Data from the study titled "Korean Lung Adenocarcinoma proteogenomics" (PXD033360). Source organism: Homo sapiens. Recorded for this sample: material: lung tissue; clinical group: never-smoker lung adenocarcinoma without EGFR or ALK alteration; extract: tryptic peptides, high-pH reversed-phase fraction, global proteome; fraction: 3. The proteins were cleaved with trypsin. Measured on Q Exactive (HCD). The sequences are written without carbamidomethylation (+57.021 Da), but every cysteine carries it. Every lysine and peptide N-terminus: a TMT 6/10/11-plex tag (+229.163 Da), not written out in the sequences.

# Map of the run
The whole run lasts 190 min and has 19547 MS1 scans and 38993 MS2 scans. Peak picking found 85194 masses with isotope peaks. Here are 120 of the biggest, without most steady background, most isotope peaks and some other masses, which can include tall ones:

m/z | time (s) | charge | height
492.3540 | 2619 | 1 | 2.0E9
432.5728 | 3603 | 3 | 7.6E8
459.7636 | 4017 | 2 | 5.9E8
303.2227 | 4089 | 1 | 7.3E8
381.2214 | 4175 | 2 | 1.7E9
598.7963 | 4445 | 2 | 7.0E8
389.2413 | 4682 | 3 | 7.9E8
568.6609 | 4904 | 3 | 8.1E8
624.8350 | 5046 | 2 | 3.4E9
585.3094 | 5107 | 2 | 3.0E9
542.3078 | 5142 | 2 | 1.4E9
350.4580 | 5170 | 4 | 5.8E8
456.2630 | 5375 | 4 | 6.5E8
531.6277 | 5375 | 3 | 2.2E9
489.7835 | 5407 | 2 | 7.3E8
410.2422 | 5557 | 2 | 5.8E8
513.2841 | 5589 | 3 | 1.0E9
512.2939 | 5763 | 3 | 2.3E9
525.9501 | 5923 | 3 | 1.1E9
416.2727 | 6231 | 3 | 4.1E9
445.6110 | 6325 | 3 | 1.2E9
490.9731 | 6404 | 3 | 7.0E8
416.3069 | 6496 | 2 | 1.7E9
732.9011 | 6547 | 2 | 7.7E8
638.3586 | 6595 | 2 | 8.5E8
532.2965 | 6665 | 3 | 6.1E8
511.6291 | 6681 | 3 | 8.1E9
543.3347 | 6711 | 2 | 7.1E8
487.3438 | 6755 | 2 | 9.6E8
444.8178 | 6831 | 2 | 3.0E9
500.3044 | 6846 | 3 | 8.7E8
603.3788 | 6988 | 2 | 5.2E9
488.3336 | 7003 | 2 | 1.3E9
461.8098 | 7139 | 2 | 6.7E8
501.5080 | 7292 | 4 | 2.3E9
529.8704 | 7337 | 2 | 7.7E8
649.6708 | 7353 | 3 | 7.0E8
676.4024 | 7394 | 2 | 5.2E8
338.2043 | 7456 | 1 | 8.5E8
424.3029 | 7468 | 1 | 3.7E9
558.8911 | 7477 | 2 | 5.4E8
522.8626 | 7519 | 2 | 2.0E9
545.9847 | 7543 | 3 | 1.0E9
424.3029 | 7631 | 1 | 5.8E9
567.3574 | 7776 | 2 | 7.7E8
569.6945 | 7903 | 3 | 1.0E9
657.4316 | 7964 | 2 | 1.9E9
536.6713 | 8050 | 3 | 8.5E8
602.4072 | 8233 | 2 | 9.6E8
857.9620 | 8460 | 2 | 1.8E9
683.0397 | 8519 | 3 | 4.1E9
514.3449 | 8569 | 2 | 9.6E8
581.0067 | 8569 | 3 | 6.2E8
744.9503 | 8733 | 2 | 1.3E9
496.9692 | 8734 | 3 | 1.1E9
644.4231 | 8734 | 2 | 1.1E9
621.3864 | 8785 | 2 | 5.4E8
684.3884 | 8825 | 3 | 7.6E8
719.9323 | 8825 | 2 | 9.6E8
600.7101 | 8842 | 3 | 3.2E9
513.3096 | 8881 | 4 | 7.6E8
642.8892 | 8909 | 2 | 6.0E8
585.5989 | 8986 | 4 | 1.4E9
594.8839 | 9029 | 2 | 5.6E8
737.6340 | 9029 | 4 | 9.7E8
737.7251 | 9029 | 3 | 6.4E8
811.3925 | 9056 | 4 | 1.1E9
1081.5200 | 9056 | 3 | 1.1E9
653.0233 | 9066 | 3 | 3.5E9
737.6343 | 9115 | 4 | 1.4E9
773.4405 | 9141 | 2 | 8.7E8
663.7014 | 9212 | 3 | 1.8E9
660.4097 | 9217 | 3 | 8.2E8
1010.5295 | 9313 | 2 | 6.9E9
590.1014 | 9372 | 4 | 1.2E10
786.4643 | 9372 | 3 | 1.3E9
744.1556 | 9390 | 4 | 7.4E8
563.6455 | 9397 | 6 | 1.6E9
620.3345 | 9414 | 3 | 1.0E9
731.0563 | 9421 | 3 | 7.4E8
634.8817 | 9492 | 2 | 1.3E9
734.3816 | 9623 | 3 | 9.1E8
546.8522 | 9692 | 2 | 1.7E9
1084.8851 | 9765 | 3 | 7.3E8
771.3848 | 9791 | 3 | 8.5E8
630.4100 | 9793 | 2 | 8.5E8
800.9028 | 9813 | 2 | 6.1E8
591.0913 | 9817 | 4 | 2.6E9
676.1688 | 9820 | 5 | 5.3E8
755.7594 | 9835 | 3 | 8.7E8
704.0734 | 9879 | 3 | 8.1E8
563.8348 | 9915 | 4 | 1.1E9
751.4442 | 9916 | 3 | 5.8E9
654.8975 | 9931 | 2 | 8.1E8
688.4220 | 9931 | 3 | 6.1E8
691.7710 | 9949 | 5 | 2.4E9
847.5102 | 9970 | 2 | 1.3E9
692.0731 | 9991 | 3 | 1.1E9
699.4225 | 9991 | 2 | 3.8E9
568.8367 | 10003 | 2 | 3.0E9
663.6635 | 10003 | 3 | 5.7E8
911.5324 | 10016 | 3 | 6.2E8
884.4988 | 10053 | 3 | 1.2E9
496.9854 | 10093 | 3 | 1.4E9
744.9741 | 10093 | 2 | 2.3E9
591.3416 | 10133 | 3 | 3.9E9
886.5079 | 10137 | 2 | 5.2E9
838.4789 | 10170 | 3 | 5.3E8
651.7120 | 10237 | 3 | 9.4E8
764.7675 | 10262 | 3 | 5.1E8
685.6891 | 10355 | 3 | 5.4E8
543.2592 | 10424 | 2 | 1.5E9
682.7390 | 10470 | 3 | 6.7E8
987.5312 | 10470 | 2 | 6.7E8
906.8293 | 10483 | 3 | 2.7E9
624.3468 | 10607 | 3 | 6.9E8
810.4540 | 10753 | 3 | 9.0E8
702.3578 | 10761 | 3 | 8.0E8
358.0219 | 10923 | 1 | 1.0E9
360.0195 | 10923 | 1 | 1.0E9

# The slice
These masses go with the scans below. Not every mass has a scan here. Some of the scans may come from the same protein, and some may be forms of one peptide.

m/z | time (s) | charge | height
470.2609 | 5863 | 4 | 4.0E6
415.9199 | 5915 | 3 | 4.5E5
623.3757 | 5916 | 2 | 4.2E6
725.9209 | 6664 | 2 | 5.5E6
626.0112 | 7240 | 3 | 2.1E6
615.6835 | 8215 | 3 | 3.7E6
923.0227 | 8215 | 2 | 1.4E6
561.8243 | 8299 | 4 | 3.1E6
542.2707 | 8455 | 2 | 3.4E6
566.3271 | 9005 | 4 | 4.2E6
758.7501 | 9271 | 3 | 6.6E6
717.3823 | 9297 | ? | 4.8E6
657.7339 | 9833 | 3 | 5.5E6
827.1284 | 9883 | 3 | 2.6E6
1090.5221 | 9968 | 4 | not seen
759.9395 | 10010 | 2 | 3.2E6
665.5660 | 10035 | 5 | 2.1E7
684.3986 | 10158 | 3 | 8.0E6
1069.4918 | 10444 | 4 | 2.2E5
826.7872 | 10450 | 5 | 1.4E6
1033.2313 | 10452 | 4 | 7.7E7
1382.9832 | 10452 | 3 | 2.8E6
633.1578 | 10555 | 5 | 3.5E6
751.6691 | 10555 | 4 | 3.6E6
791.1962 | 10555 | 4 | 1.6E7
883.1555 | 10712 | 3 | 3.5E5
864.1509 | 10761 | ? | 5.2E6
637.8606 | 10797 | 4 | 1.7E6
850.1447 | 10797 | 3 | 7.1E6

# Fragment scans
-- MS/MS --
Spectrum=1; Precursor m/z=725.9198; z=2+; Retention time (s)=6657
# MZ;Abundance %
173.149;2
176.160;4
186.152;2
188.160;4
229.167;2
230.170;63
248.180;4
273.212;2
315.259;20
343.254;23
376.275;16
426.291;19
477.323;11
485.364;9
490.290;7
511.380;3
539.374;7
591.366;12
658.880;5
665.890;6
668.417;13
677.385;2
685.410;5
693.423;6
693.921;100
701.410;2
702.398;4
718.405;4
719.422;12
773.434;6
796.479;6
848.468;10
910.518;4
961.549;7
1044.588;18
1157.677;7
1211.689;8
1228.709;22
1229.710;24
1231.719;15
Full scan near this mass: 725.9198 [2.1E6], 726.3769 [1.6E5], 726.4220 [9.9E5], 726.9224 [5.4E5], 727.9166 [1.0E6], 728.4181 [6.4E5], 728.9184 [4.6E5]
Peaks accounted for: [(376.275, "y1 +K"), (477.323, "y2 +T"), (591.366, "y3 +N"), (719.422, "y4 +Q"), (848.468, "y5 +E"), (961.549, "y6 +I"), (343.254, "b1 +L"), (490.290, "b2 +M[Oxidation]"), (701.410, "y4-H2O"), (702.398, "y4-NH3"), (1044.588, "y7-CH4SO"), (426.291, "b2-CH4SO"), (539.374, "b3-CH4SO"), (668.417, "b4-CH4SO"), (796.479, "b5-CH4SO"), (910.518, "b6-CH4SO"), (315.259, "a1"), (693.921, "precursor-CH4SO++"), (230.170, "cleaved tag")]
Peptide matches:
1. LM[Oxidation]IEQNTK 99%
Protein: Alpha-1-antitrypsin (SERPINA1, P01009)

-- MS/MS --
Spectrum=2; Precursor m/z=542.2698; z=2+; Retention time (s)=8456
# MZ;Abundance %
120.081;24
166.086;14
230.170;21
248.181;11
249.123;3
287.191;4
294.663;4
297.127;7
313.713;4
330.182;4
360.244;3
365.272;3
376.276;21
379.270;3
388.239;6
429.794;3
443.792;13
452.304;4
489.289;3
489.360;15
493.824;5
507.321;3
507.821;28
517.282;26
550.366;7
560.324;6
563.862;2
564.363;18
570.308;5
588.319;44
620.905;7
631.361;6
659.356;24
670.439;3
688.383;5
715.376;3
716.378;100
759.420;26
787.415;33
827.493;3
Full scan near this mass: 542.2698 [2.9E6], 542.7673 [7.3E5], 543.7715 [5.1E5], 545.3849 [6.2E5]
Peaks accounted for: [(166.086, "y1 +F"), (297.127, "y2 +M"), (287.191, "b1 +G"), (388.239, "b2 +T"), (517.282, "b3 +E"), (588.319, "b4 +A"), (659.356, "b5 +A"), (716.378, "b6 +G"), (787.415, "b7 +A"), (570.308, "b4-H2O"), (360.244, "a2"), (489.289, "a3"), (560.324, "a4"), (631.361, "a5"), (688.383, "a6"), (759.420, "a7"), (120.081, "immonium F"), (230.170, "cleaved tag")]
Peptide matches:
1. GTEAAGAMF 99%
Protein: Alpha-1-antitrypsin (SERPINA1, P01009)

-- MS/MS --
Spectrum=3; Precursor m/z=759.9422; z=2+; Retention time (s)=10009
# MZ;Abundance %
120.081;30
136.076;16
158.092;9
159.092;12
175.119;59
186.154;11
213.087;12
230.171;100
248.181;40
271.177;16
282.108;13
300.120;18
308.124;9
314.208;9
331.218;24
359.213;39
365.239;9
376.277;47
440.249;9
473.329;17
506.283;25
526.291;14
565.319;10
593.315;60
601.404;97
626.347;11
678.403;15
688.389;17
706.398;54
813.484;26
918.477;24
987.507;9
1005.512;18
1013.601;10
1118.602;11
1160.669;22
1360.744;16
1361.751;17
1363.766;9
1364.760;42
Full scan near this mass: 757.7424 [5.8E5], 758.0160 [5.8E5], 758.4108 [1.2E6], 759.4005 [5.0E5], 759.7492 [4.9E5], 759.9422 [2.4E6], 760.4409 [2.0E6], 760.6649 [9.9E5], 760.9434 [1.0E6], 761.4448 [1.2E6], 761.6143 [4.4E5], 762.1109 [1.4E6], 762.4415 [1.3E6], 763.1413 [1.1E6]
Peaks accounted for: [(175.119, "y1 +R"), (601.404, "y5"), (813.484, "y7 +PD"), (1013.601, "y9 +SI"), (1160.669, "y10 +F"), (359.213, "b1 +E"), (506.283, "b2 +F"), (593.315, "b3 +S"), (706.398, "b4 +I"), (918.477, "b6 +PD"), (1005.512, "b7 +S"), (1118.602, "b8 +L"), (158.092, "y1-NH3"), (271.177, "y2-NH3"), (688.389, "b4-H2O"), (987.507, "b7-H2O"), (331.218, "a1"), (565.319, "a3"), (678.403, "a4"), (213.087, "int PD"), (282.108, "int PDS-H2O"), (300.120, "int PDS"), (314.208, "int SLL"), (526.291, "int PDSLL"), (120.081, "immonium F"), (230.171, "cleaved tag")]
Peptide matches:
1. EFSIPDSLLIR 99%
Protein: Adenylate kinase 2, mitochondrial (AK2, P54819)

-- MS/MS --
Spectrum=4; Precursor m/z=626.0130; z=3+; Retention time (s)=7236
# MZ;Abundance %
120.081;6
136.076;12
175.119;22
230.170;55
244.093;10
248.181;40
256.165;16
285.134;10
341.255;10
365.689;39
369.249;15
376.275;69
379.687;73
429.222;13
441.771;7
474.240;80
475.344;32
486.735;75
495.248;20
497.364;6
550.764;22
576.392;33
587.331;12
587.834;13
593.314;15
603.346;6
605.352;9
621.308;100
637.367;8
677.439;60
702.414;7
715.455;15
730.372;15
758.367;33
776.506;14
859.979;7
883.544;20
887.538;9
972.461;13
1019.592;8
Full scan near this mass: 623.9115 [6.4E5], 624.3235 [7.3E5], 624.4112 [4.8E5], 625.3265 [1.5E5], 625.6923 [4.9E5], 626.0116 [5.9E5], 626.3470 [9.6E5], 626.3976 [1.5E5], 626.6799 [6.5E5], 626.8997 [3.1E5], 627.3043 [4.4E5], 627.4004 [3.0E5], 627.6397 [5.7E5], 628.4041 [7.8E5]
Peaks accounted for: [(376.275, "y1 +K"), (475.344, "y2 +V"), (576.392, "y3 +T"), (677.439, "y4 +T"), (776.506, "y5 +V"), (1019.592, "y7 +DQ"), (474.240, "b2 +ED"), (621.308, "b3 +F"), (758.367, "b4 +H"), (379.687, "b4++"), (429.222, "b5++ +V"), (972.461, "b6 +D"), (486.735, "b6++"), (550.764, "b7++ +Q"), (887.538, "y6-NH3"), (593.314, "a3"), (730.372, "a4"), (244.093, "int DQ"), (285.134, "int FH"), (120.081, "immonium F"), (230.170, "cleaved tag")]
Peptide matches:
1. EDFHVDQVTTVK 99%
Protein: Alpha-1-antitrypsin (SERPINA1, P01009)

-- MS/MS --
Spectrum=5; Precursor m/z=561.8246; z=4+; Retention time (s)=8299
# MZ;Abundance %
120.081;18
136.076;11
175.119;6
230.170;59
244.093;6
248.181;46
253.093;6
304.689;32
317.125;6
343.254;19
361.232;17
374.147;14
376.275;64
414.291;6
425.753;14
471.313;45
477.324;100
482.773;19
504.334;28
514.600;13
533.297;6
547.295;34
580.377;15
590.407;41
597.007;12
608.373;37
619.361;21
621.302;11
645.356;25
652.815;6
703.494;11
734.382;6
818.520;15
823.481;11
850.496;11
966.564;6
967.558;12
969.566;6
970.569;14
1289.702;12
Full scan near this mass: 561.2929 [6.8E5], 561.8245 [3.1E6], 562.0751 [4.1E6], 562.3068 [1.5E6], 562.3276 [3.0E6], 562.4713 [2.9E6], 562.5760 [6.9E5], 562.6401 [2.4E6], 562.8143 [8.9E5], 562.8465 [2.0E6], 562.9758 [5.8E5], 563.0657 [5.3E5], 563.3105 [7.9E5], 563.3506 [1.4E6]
Peaks accounted for: [(376.275, "y1 +K"), (477.324, "y2 +T"), (590.407, "y3 +I"), (703.494, "y4 +I"), (818.520, "y5 +D"), (343.254, "b1 +L"), (471.313, "b2 +Q"), (608.373, "b3 +H"), (304.689, "b3++"), (361.232, "b4++ +L"), (850.496, "b5 +E"), (425.753, "b5++"), (482.773, "b6++ +N"), (547.295, "b7++ +E"), (1289.702, "b9 +LT[Dehydrated]"), (645.356, "b9++"), (514.600, "b11+++ +HD"), (580.377, "a3"), (244.093, "int EN"), (253.093, "int HD"), (230.170, "cleaved tag")]
Peptide matches:
1. LQHLENELT[Dehydrated]HDIITK 75%
2. LQHLENE[Dehydrated]LTHDIITK 10%
3. another sequence or form 15%
Too few site-determining ions to place the modification firmly.
Protein: Alpha-1-antitrypsin (SERPINA1, P01009)

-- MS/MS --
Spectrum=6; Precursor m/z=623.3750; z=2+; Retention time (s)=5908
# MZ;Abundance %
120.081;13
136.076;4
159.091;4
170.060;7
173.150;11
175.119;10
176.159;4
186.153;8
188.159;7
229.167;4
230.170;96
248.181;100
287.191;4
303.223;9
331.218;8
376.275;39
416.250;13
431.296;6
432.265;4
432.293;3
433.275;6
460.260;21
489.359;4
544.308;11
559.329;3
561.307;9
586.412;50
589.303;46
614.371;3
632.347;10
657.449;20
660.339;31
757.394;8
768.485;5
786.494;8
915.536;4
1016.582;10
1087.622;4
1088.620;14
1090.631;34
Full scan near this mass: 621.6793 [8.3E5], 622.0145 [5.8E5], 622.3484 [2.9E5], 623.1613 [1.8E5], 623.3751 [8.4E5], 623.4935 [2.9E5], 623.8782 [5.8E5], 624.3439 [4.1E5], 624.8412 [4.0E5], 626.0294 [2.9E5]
Peaks accounted for: [(376.275, "y1 +K"), (489.359, "y2 +L"), (586.412, "y3 +P"), (657.449, "y4 +A"), (786.494, "y5 +E"), (915.536, "y6 +E"), (331.218, "b1 +T"), (460.260, "b2 +E"), (589.303, "b3 +E"), (660.339, "b4 +A"), (757.394, "b5 +P"), (768.485, "y5-H2O"), (303.223, "a1"), (432.265, "a2"), (561.307, "a3"), (632.347, "a4"), (614.371, "precursor-H2O++"), (230.170, "cleaved tag")]
Peptide matches:
1. TEEAPLK 99%
Protein: Alpha-1-antitrypsin (SERPINA1, P01009)

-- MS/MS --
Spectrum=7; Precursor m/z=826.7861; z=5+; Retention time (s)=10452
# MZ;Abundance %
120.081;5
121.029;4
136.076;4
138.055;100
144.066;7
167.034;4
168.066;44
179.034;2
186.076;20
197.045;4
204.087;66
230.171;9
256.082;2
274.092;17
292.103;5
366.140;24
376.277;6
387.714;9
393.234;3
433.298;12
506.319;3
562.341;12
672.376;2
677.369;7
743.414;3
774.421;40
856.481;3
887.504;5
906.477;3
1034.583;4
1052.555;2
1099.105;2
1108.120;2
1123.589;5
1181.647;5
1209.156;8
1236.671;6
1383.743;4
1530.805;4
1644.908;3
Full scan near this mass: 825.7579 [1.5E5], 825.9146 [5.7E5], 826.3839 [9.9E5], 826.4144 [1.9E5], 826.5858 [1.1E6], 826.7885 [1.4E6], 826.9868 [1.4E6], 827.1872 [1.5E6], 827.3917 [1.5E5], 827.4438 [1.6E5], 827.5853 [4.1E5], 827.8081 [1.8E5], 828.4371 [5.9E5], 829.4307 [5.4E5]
Peaks accounted for: no assignments
Peptide matches: unknown

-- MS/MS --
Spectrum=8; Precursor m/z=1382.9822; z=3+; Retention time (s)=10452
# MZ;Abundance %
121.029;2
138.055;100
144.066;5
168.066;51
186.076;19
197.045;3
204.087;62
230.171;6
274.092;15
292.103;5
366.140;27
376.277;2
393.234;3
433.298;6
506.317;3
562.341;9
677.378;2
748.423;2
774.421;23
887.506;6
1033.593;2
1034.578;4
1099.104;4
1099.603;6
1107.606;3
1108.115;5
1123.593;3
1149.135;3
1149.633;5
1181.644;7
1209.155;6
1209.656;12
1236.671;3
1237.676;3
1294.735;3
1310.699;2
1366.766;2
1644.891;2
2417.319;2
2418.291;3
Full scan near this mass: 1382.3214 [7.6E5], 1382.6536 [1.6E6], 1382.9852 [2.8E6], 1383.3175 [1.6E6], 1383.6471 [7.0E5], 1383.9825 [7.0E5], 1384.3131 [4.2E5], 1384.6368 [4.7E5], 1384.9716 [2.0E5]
Peaks accounted for: no assignments
Peptide matches: unknown

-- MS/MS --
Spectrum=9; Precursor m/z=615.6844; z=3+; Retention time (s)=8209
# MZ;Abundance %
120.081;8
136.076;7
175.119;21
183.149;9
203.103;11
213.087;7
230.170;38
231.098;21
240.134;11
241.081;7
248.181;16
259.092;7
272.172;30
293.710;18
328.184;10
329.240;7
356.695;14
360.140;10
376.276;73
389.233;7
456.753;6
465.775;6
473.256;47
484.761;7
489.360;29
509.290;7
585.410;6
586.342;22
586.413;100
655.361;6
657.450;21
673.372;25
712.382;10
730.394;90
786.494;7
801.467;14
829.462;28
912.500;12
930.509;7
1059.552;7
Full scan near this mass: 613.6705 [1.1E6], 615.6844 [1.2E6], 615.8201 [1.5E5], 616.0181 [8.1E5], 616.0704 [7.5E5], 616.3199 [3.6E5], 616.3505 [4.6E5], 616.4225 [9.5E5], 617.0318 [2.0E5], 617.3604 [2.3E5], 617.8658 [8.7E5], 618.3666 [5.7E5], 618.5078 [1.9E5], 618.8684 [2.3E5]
Compared with scan 6, the neutral mass is about 599.30 Da heavier. Shared peaks include that scan's y1, y2, y3, y4 and y5. Moved by the same mass: scan 6's b1 to 930.509 (b8 here), b2 to 1059.552 (b9 here).
Peaks accounted for: [(376.276, "y1 +K"), (489.360, "y2 +L"), (586.413, "y3 +P"), (293.710, "y3++"), (657.450, "y4 +A"), (786.494, "y5 +E"), (473.256, "b3 +GAD"), (586.342, "b4 +L"), (673.372, "b5 +S"), (730.394, "b6 +G"), (829.462, "b7 +V"), (930.509, "b8 +T"), (1059.552, "b9 +E"), (655.361, "b5-H2O"), (712.382, "b6-H2O"), (912.500, "b8-H2O"), (801.467, "a7"), (203.103, "int TE-CO"), (213.087, "int TE-H2O"), (231.098, "int TE"), (241.081, "int EE-H2O"), (259.092, "int EE"), (360.140, "int TEE"), (230.170, "cleaved tag")]
Peptide matches:
1. GADLSGVTEEAPLK 99%
Protein: Alpha-1-antitrypsin (SERPINA1, P01009)

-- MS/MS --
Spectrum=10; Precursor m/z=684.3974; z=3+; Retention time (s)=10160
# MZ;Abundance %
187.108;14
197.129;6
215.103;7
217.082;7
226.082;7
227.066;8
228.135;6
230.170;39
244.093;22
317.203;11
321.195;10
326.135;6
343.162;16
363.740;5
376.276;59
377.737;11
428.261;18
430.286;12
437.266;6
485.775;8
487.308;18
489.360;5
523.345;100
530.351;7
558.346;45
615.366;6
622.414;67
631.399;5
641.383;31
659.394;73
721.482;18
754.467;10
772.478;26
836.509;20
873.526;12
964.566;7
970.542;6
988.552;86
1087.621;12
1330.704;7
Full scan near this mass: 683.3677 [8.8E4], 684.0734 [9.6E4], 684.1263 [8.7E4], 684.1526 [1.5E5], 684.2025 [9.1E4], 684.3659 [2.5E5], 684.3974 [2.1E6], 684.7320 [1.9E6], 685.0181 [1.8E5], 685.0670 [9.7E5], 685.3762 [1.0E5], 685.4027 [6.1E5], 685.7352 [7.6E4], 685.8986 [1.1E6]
Peaks accounted for: [(376.276, "y1 +K"), (523.345, "y2 +F"), (622.414, "y3 +V"), (721.482, "y4 +V"), (836.509, "y5 +D"), (964.566, "y6 +Q"), (317.203, "b1 +S"), (430.286, "b2 +I"), (487.308, "b3 +G"), (558.346, "b4 +A"), (659.394, "b5 +T"), (772.478, "b6 +L"), (873.526, "b7 +T"), (988.552, "b8 +D"), (1087.621, "b9 +V"), (1330.704, "b11 +QD"), (641.383, "b5-H2O"), (754.467, "b6-H2O"), (970.542, "b8-H2O"), (530.351, "a4"), (631.399, "a5"), (187.108, "int DV-CO"), (215.103, "int DV"), (217.082, "int TD"), (228.135, "int VQ"), (244.093, "int QD"), (343.162, "int DVQ"), (230.170, "cleaved tag")]
Peptide matches:
1. SIGATLTDVQDVVFK 99%
Protein: Intermembrane lipid transfer protein VPS13A (VPS13A, Q96RL7)

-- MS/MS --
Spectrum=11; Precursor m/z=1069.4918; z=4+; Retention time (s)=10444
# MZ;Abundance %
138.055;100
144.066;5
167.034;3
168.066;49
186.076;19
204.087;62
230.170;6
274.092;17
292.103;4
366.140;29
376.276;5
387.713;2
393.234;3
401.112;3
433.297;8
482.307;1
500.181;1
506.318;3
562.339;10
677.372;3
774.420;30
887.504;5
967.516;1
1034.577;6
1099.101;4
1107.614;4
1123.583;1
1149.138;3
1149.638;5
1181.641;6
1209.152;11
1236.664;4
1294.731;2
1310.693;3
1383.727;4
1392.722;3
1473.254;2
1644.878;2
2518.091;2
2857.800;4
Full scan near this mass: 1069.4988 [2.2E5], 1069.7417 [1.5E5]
Peaks accounted for: [(376.276, "y1 +K"), (433.297, "y2 +G"), (562.339, "y3 +E"), (774.420, "y5 +PD"), (387.713, "y5++"), (887.504, "y6 +L"), (1034.577, "y7 +F"), (1181.641, "y8 +F"), (1294.731, "y9 +I"), (393.234, "b1 +Y"), (506.318, "b2 +L"), (1310.693, "b10-NH3"), (138.055, "ox HexNAc fragment"), (144.066, "ox HexNAc fragment"), (168.066, "ox HexNAc-2H2O"), (186.076, "ox HexNAc-H2O"), (204.087, "ox HexNAc"), (366.140, "ox HexHexNAc"), (1107.614, "Y0++"), (1209.152, "Y1++"), (1383.727, "Y2+Fuc++"), (230.170, "cleaved tag")]
Peptide matches:
1. YLGNATAIFFLPDEGK plus an N-glycan near 2061 Da; its composition is open 90%
Protein: Alpha-1-antitrypsin (SERPINA1, P01009)

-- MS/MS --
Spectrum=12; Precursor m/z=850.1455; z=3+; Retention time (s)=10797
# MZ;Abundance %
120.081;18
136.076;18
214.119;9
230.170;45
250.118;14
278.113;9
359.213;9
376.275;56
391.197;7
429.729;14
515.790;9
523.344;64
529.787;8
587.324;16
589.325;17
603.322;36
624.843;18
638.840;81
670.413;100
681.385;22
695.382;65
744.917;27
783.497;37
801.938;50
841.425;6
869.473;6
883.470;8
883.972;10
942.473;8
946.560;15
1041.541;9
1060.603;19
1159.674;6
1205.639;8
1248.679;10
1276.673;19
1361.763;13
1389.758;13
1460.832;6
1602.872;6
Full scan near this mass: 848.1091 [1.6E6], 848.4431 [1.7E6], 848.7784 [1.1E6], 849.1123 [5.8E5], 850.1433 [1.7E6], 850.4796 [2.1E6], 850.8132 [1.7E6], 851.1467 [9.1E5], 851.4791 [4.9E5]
Peaks accounted for: [(376.275, "y1 +K"), (523.344, "y2 +F"), (670.413, "y3 +F"), (783.497, "y4 +I"), (946.560, "y5 +Y"), (1060.603, "y6 +N"), (1159.674, "y7 +V"), (359.213, "b1 +E"), (587.324, "b3 +LD"), (429.729, "b5++ +RD"), (529.787, "b7++ +TV"), (1205.639, "b8 +F"), (603.322, "b8++"), (1276.673, "b9 +A"), (638.840, "b9++"), (1389.758, "b10 +L"), (695.382, "b10++"), (744.917, "b11++ +V"), (1602.872, "b12 +N"), (801.938, "b12++"), (883.470, "b13++ +Y"), (841.425, "b5-NH3"), (942.473, "b6-NH3"), (1041.541, "b7-NH3"), (1248.679, "a9"), (1361.763, "a10"), (214.119, "int VN"), (250.118, "int NY-CO"), (278.113, "int NY"), (391.197, "int NYI"), (120.081, "immonium F"), (136.076, "immonium Y"), (230.170, "cleaved tag"), (883.972, "b13++ 13C")]
Peptide matches:
1. ELDRDTVFALVNYIFFK 99%
Protein: Alpha-1-antitrypsin (SERPINA1, P01009)

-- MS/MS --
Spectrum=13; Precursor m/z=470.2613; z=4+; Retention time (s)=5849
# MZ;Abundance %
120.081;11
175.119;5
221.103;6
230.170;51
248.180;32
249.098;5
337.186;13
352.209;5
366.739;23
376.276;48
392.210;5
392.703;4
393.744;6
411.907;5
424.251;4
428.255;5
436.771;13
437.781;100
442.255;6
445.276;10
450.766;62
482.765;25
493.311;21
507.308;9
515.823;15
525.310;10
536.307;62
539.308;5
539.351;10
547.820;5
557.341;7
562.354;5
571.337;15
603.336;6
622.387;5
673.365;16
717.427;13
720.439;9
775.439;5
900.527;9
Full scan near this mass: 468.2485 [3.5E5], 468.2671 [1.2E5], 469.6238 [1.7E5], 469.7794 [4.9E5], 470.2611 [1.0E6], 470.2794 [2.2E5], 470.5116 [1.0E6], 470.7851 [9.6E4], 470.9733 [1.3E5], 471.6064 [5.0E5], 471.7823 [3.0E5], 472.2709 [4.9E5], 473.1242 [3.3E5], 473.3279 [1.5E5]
Peaks accounted for: [(376.276, "y1 +K"), (536.307, "y2 +C"), (673.365, "y3 +H"), (337.186, "y3++"), (352.209, "b4++"), (482.765, "b6++ +FN"), (539.308, "b7++ +I"), (603.336, "b8++ +Q"), (392.703, "y4-NH3++"), (539.351, "b3-NH3"), (900.527, "b6-CH4SO"), (120.081, "immonium F"), (230.170, "cleaved tag")]
Peptide matches:
1. RLGM[Oxidation]FNIQHCK 99%
Protein: Alpha-1-antitrypsin (SERPINA1, P01009)

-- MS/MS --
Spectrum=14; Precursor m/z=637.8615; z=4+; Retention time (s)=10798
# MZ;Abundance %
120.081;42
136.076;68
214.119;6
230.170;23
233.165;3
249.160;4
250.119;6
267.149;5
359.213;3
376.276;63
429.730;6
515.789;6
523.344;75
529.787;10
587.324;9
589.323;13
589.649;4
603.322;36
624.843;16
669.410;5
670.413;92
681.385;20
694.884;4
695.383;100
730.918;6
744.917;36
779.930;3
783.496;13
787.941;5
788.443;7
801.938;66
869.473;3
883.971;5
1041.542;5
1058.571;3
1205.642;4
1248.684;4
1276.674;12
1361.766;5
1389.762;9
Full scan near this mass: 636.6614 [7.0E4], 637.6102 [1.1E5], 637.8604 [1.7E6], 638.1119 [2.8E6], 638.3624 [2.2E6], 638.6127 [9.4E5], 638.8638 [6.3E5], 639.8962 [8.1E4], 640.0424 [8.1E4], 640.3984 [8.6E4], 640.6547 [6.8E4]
Same neutral mass as scan 12, at another charge and at about the same time. Recurring here: that scan's b10, b10++, b11++, b12++, y1, y2, y3 and y4.
Peaks accounted for: [(376.276, "y1 +K"), (523.344, "y2 +F"), (670.413, "y3 +F"), (783.496, "y4 +I"), (359.213, "b1 +E"), (587.324, "b3 +LD"), (429.730, "b5++ +RD"), (1058.571, "b7 +TV"), (529.787, "b7++"), (1205.642, "b8 +F"), (603.322, "b8++"), (1276.674, "b9 +A"), (1389.762, "b10 +L"), (695.383, "b10++"), (744.917, "b11++ +V"), (801.938, "b12++ +N"), (1041.542, "b7-NH3"), (1248.684, "a9"), (1361.766, "a10"), (214.119, "int VN"), (120.081, "immonium F"), (136.076, "immonium Y"), (230.170, "cleaved tag")]
Peptide matches:
1. ELDRDTVFALVNYIFFK 99%
Protein: Alpha-1-antitrypsin (SERPINA1, P01009)

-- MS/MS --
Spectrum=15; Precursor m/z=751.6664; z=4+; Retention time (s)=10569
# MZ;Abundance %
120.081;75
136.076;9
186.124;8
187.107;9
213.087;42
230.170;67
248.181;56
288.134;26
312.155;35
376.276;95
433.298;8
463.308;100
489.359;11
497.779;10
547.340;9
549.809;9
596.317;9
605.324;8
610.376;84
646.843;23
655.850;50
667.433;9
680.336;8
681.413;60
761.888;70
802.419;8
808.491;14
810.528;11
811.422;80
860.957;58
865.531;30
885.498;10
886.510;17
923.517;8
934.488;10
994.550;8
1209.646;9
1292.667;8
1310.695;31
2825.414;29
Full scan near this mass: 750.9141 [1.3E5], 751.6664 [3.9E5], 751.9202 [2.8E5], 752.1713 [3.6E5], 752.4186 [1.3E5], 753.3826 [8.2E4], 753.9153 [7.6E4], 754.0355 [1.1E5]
Peaks accounted for: [(376.276, "y1 +K"), (463.308, "y2 +S"), (610.376, "y3 +F"), (681.413, "y4 +A"), (865.531, "y6 +LA"), (808.491, "b6"), (923.517, "b7 +D"), (994.550, "b8 +A"), (497.779, "b8++"), (1209.646, "b10 +SQ"), (605.324, "b10++"), (1310.695, "b11 +T"), (655.850, "b11++"), (761.888, "b13++ +PD"), (811.422, "b14++ +V"), (860.957, "b15++ +V"), (934.488, "b16++ +F"), (596.317, "b10-H2O++"), (1292.667, "b11-H2O"), (646.843, "b11-H2O++"), (802.419, "b14-H2O++"), (213.087, "int PD"), (312.155, "int PDV"), (120.081, "immonium F"), (230.170, "cleaved tag")]
Peptide matches:
1. GIHSAIDASQTPDVVFASILAAFSK 99%
Protein: Adenylate kinase 2, mitochondrial (AK2, P54819)

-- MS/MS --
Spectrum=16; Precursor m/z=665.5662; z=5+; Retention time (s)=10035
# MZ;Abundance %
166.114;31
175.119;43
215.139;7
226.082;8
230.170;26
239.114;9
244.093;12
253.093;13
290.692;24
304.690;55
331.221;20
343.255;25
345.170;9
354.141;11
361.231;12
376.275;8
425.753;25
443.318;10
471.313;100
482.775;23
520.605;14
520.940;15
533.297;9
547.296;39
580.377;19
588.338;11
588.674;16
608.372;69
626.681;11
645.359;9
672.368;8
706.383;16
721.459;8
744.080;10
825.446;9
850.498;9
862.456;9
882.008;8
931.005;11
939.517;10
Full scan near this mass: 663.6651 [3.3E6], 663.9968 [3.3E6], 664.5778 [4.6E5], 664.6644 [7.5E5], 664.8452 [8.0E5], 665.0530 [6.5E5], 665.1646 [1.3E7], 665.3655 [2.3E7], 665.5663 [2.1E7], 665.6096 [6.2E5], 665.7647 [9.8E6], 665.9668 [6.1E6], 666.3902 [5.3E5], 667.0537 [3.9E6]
Peaks accounted for: [(175.119, "y1 +R"), (331.221, "y2 +R"), (166.114, "y2++"), (345.170, "y5++ +NED"), (882.008, "y12++"), (588.338, "y12+++"), (939.517, "y13++ +D"), (626.681, "y13+++"), (672.368, "y14+++ +H"), (343.255, "b1 +L"), (471.313, "b2 +Q"), (608.372, "b3 +H"), (304.690, "b3++"), (721.459, "b4 +L"), (361.231, "b4++"), (850.498, "b5 +E"), (425.753, "b5++"), (482.775, "b6++ +N"), (547.296, "b7++ +E"), (520.605, "b11+++"), (931.005, "y13-NH3++"), (645.359, "b9-H2O++"), (443.318, "a2"), (580.377, "a3"), (215.139, "int LT"), (226.082, "int EN-H2O"), (239.114, "int TH"), (244.093, "int EN"), (253.093, "int HD"), (354.141, "int THD"), (230.170, "cleaved tag"), (520.940, "b11+++ 13C"), (588.674, "y12+++ 13C")]
Peptide matches:
1. LQHLENELTHDIITKFLENEDRR picked at isotope +2 99%
Protein: Alpha-1-antitrypsin (SERPINA1, P01009)

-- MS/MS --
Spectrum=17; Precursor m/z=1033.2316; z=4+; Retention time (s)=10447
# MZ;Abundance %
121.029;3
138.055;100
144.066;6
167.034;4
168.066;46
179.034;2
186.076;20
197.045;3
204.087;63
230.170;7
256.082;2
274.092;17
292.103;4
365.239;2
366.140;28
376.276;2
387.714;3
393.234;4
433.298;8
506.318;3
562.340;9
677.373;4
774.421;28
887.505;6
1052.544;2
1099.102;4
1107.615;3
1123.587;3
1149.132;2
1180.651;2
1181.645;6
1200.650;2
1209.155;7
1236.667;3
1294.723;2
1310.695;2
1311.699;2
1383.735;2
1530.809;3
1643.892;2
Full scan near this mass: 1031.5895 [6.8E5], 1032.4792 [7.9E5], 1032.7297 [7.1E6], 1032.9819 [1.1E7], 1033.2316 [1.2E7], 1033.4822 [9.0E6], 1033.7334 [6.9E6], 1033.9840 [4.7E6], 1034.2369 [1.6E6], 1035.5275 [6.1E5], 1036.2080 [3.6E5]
Peaks accounted for: [(376.276, "y1 +K"), (433.298, "y2 +G"), (562.340, "y3 +E"), (774.421, "y5 +PD"), (387.714, "y5++"), (887.505, "y6 +L"), (1181.645, "y8 +FF"), (1294.723, "y9 +I"), (393.234, "b1 +Y"), (506.318, "b2 +L"), (1180.651, "b9"), (1310.695, "b10-NH3"), (365.239, "a1"), (138.055, "ox HexNAc fragment"), (144.066, "ox HexNAc fragment"), (168.066, "ox HexNAc-2H2O"), (186.076, "ox HexNAc-H2O"), (204.087, "ox HexNAc"), (274.092, "ox NeuAc-H2O"), (292.103, "ox NeuAc"), (366.140, "ox HexHexNAc"), (1107.615, "Y0++"), (1209.155, "Y1++"), (230.170, "cleaved tag"), (1311.699, "b10-NH3 13C")]
Peptide matches:
1. YLGN[Glycan:HexNAc4Hex5NeuAc1]ATAIFFLPDEGK picked at isotope +2 90%
Protein: Alpha-1-antitrypsin (SERPINA1, P01009)

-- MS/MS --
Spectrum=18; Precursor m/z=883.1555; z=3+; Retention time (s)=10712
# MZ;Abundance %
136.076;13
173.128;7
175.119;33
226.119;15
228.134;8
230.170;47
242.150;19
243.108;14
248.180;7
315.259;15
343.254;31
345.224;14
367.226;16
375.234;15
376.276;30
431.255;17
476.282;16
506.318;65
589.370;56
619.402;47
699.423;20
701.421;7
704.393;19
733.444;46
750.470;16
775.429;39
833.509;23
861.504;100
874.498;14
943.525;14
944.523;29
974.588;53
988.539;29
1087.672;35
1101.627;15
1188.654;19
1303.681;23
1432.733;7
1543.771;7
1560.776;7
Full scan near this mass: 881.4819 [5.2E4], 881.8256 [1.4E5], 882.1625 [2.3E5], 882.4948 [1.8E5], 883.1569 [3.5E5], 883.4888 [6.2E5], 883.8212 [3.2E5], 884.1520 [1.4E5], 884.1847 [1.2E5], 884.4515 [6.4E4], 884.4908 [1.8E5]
Peaks accounted for: [(175.119, "y1 +R"), (375.234, "y3 +SL"), (476.282, "y4 +T"), (589.370, "y5 +L"), (704.393, "y6 +D"), (775.429, "y7 +A"), (874.498, "y8 +V"), (988.539, "y9 +N"), (1101.627, "y10 +L"), (1188.654, "y11 +S"), (1303.681, "y12 +D"), (1432.733, "y13 +E"), (1560.776, "y14 +Q"), (343.254, "b1 +I"), (506.318, "b2 +Y"), (619.402, "b3 +L"), (733.444, "b4 +N"), (861.504, "b5 +Q"), (974.588, "b6 +L"), (1087.672, "b7 +L"), (1543.771, "y14-NH3"), (315.259, "a1"), (833.509, "a5"), (228.134, "int LN"), (242.150, "int QL"), (243.108, "int NQ"), (136.076, "immonium Y"), (230.170, "cleaved tag")]
Peptide matches:
1. IYLNQLLQEDSLNVADLTSLR 99%
Protein: Proteasome activator complex subunit 2 (PSME2, Q9UL46)

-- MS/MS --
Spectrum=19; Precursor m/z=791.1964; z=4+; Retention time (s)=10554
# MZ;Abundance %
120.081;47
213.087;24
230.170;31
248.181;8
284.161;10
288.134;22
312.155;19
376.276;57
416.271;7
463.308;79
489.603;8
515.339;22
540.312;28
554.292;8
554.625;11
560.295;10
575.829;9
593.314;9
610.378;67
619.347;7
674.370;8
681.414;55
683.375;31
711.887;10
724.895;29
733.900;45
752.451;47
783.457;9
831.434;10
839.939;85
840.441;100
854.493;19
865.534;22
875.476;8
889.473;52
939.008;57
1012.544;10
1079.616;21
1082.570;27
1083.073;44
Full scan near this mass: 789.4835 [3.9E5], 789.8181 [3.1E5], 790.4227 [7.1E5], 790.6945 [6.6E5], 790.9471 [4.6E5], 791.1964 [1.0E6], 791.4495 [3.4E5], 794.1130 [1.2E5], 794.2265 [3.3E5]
Peaks accounted for: [(376.276, "y1 +K"), (463.308, "y2 +S"), (610.378, "y3 +F"), (681.414, "y4 +A"), (752.451, "y5 +A"), (865.534, "y6 +L"), (1079.616, "b8"), (540.312, "b8++"), (575.829, "b9++ +A"), (619.347, "b10++ +S"), (683.375, "b11++ +Q"), (733.900, "b12++ +T"), (489.603, "b12+++"), (839.939, "b14++ +PD"), (560.295, "b14+++"), (889.473, "b15++ +V"), (593.314, "b15+++"), (939.008, "b16++ +V"), (1012.544, "b17++ +F"), (674.370, "b11-H2O++"), (724.895, "b12-H2O++"), (831.434, "b14-NH3++"), (1082.570, "b19-H2O++"), (1083.073, "b19-NH3++"), (213.087, "int PD"), (312.155, "int PDV"), (120.081, "immonium F"), (230.170, "cleaved tag"), (840.441, "b14++ 13C")]
Peptide matches:
1. RGIHSAIDASQTPDVVFASILAAFSK picked at isotope +2 99%
Protein: Adenylate kinase 2, mitochondrial (AK2, P54819)

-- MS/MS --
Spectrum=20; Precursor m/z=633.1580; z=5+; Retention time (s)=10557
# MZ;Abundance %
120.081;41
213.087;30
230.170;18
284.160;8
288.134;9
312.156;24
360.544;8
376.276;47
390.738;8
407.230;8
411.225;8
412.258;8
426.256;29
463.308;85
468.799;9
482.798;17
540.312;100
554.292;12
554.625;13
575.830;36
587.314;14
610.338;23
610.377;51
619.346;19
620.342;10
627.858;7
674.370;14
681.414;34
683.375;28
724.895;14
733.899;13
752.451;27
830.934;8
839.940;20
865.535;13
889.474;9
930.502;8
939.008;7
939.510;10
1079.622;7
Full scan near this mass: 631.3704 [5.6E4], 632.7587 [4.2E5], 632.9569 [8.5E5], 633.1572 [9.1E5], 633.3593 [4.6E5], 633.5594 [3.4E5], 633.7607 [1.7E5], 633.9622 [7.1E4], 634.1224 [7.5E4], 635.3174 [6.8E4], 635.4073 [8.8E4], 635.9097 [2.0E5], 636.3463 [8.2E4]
Peaks accounted for: [(376.276, "y1 +K"), (463.308, "y2 +S"), (610.377, "y3 +F"), (681.414, "y4 +A"), (752.451, "y5 +A"), (865.535, "y6 +L"), (390.738, "b5++"), (426.256, "b6++ +A"), (482.798, "b7++ +I"), (1079.622, "b8 +D"), (540.312, "b8++"), (360.544, "b8+++"), (575.830, "b9++ +A"), (619.346, "b10++ +S"), (683.375, "b11++ +Q"), (733.899, "b12++ +T"), (839.940, "b14++ +PD"), (889.474, "b15++ +V"), (939.008, "b16++ +V"), (610.338, "b10-H2O++"), (674.370, "b11-H2O++"), (724.895, "b12-H2O++"), (830.934, "b14-H2O++"), (930.502, "b16-NH3++"), (213.087, "int PD"), (312.156, "int PDV"), (411.225, "int PDVV"), (120.081, "immonium F"), (230.170, "cleaved tag"), (939.510, "b16++ 13C")]
Peptide matches:
1. RGIHSAIDASQTPDVVFASILAAFSK picked at isotope +2 99%
Protein: Adenylate kinase 2, mitochondrial (AK2, P54819)

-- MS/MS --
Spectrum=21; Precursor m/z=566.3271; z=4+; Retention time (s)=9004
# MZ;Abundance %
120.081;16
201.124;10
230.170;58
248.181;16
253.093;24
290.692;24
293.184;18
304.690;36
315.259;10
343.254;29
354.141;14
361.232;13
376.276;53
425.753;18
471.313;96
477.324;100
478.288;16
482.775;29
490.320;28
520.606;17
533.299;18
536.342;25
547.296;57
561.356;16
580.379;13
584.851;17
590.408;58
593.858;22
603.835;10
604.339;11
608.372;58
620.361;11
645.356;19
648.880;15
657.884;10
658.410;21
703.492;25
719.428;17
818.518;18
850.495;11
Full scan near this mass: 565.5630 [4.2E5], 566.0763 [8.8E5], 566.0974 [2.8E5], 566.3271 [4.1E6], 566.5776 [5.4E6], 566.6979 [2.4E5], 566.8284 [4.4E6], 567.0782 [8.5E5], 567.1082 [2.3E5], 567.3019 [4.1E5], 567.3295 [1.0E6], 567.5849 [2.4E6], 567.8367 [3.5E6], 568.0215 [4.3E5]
Peaks accounted for: [(376.276, "y1 +K"), (477.324, "y2 +T"), (590.408, "y3 +I"), (703.492, "y4 +I"), (818.518, "y5 +D"), (478.288, "y6++ +H"), (343.254, "b1 +L"), (471.313, "b2 +Q"), (608.372, "b3 +H"), (304.690, "b3++"), (361.232, "b4++ +L"), (850.495, "b5 +E"), (425.753, "b5++"), (482.775, "b6++ +N"), (547.296, "b7++ +E"), (603.835, "b8++ +L"), (520.606, "b11+++ +THD"), (645.356, "b9-H2O++"), (315.259, "a1"), (580.379, "a3"), (253.093, "int HD"), (354.141, "int THD"), (230.170, "cleaved tag"), (604.339, "b8++ 13C")]
Peptide matches:
1. LQHLENELTHDIITK 99%
Protein: Alpha-1-antitrypsin (SERPINA1, P01009)

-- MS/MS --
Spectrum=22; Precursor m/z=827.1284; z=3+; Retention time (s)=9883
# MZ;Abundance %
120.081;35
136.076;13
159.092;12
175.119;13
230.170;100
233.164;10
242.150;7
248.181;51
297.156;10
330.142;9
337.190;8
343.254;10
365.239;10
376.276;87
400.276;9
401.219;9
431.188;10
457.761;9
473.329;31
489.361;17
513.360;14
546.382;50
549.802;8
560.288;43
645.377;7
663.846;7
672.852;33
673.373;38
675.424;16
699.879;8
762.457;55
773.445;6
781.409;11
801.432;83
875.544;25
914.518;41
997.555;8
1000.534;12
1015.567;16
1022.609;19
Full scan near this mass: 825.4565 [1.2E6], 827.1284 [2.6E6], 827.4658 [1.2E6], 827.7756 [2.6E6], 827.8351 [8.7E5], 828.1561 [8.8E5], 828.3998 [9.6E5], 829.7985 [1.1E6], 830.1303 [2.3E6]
Peaks accounted for: [(376.276, "y1 +K"), (489.361, "y2 +L"), (546.382, "y3 +G"), (675.424, "y4 +E"), (762.457, "y5 +S"), (875.544, "y6 +L"), (1022.609, "y7 +F"), (560.288, "b3 +DSQ"), (673.373, "b4 +L"), (801.432, "b5 +Q"), (914.518, "b6 +L"), (1015.567, "b7 +T"), (997.555, "b7-H2O"), (645.377, "a4"), (242.150, "int QL"), (330.142, "int TGNG"), (120.081, "immonium F"), (230.170, "cleaved tag")]
Peptide matches:
1. DSQLQLTTGNGLFLSEGLK 99%
Protein: Alpha-1-antitrypsin (SERPINA1, P01009)

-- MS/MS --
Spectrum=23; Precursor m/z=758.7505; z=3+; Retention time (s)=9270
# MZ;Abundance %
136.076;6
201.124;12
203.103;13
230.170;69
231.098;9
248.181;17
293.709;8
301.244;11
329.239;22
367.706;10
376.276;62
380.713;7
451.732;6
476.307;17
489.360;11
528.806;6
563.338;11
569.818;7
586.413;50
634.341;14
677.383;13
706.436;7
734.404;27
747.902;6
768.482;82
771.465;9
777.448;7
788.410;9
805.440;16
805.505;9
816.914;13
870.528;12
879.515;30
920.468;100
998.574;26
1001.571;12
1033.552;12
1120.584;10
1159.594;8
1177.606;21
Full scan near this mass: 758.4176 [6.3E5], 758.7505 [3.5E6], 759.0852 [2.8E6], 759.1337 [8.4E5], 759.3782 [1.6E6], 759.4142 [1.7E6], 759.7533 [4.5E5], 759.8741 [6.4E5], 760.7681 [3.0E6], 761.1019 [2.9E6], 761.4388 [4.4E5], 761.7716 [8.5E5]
Compared with scan 9, this peptide measures about 429.20 Da heavier. Shared peaks include scan 9's y1, y2, y3 and y3++.
Peaks accounted for: [(376.276, "y1 +K"), (489.360, "y2 +L"), (586.413, "y3 +P"), (293.709, "y3++"), (768.482, "y5 +E[Dehydrated]A"), (998.574, "y7 +TE"), (329.239, "b1 +V"), (476.307, "b2 +F"), (563.338, "b3 +S"), (677.383, "b4 +N"), (734.404, "b5 +G"), (805.440, "b6 +A"), (920.468, "b7 +D"), (1033.552, "b8 +L"), (1120.584, "b9 +S"), (1177.606, "b10 +G"), (879.515, "y6-H2O"), (788.410, "b6-NH3"), (1159.594, "b10-H2O"), (301.244, "a1"), (777.448, "a6"), (201.124, "int LS"), (203.103, "int TE-CO"), (231.098, "int TE"), (230.170, "cleaved tag")]
Peptide matches:
1. VFSNGADLSGVTEE[Dehydrated]APLK 80%
2. VFSNGADLSGVTE[Dehydrated]EAPLK 5%
Too few site-determining ions to place the modification firmly.
Protein: Alpha-1-antitrypsin (SERPINA1, P01009)

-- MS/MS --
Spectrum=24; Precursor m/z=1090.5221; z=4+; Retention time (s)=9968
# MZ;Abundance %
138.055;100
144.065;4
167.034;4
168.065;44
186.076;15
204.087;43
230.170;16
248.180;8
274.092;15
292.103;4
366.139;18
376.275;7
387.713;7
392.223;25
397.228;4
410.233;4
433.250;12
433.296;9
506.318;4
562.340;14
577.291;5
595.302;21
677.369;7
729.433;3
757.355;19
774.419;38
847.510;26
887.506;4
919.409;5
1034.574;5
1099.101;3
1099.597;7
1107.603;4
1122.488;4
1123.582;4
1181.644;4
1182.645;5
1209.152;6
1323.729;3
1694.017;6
Peaks accounted for: [(376.275, "y1 +K"), (433.296, "y2 +G"), (562.340, "y3 +E"), (774.419, "y5 +PD"), (387.713, "y5++"), (887.506, "y6 +L"), (1034.574, "y7 +F"), (1181.644, "y8 +F"), (506.318, "b2 +YL"), (138.055, "ox HexNAc fragment"), (144.065, "ox HexNAc fragment"), (168.065, "ox HexNAc-2H2O"), (186.076, "ox HexNAc-H2O"), (204.087, "ox HexNAc"), (366.139, "ox HexHexNAc"), (1107.603, "Y0++"), (1209.152, "Y1++"), (230.170, "cleaved tag"), (1182.645, "y8 13C")]
Peptide matches:
1. YLGNATAIFFLPDEGK, glycosylated (about 2143 Da of glycan, composition uncertain), taking the precursor as the M+2 isotope peak 90%
Protein: Alpha-1-antitrypsin (SERPINA1, P01009)

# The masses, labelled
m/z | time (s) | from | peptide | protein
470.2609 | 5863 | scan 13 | RLGM[Oxidation]FNIQHCK | SERPINA1
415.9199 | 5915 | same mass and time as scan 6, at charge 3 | TEEAPLK | SERPINA1
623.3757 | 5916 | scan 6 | TEEAPLK | SERPINA1
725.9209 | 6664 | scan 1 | LM[Oxidation]IEQNTK | SERPINA1
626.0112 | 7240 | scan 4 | EDFHVDQVTTVK | SERPINA1
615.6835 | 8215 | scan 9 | GADLSGVTEEAPLK | SERPINA1
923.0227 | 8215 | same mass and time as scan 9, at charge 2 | GADLSGVTEEAPLK | SERPINA1
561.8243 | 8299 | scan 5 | LQHLENELT[Dehydrated]HDIITK (site uncertain) | SERPINA1
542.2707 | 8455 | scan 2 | GTEAAGAMF | SERPINA1
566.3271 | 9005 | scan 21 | LQHLENELTHDIITK | SERPINA1
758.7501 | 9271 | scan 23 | VFSNGADLSGVTEE[Dehydrated]APLK (site uncertain) | SERPINA1
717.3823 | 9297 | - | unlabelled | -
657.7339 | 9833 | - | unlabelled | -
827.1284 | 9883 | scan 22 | DSQLQLTTGNGLFLSEGLK | SERPINA1
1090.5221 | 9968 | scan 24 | YLGNATAIFFLPDEGK with an N-glycan of about 2143 Da, composition not settled, taking the precursor as the M+2 isotope peak | SERPINA1
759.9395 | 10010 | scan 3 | EFSIPDSLLIR | AK2
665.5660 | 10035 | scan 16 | LQHLENELTHDIITKFLENEDRR picked at isotope +2 | SERPINA1
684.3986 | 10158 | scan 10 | SIGATLTDVQDVVFK | VPS13A
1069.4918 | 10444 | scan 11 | YLGNATAIFFLPDEGK, glycosylated (about 2061 Da of glycan, composition uncertain) | SERPINA1
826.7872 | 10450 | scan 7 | unlabelled | -
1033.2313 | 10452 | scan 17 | YLGN[Glycan:HexNAc4Hex5NeuAc1]ATAIFFLPDEGK picked at isotope +2 | SERPINA1
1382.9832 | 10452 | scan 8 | unlabelled | -
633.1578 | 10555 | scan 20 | RGIHSAIDASQTPDVVFASILAAFSK picked at isotope +2 | AK2
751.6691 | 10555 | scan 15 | GIHSAIDASQTPDVVFASILAAFSK | AK2
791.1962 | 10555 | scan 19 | RGIHSAIDASQTPDVVFASILAAFSK picked at isotope +2 | AK2
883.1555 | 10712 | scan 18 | IYLNQLLQEDSLNVADLTSLR | PSME2
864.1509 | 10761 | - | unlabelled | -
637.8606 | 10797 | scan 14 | ELDRDTVFALVNYIFFK | SERPINA1
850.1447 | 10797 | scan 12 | ELDRDTVFALVNYIFFK | SERPINA1

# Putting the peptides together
- Scans 1, 2, 4, 5, 6, 9, 11, 12, 13, 14, 16, 17, 21, 22, 23 and 24: 12 peptides of Alpha-1-antitrypsin (SERPINA1, P01009). These scans cover residues 131-149, 199-215, 230-241, 247-257, 268-306, 335-352, 368-376 and 397-404 of its 418 residues.
- Scans 3, 15, 19 and 20: 3 peptides of Adenylate kinase 2, mitochondrial (AK2, P54819). These scans cover residues 127-137 and 204-229 of its 239 residues.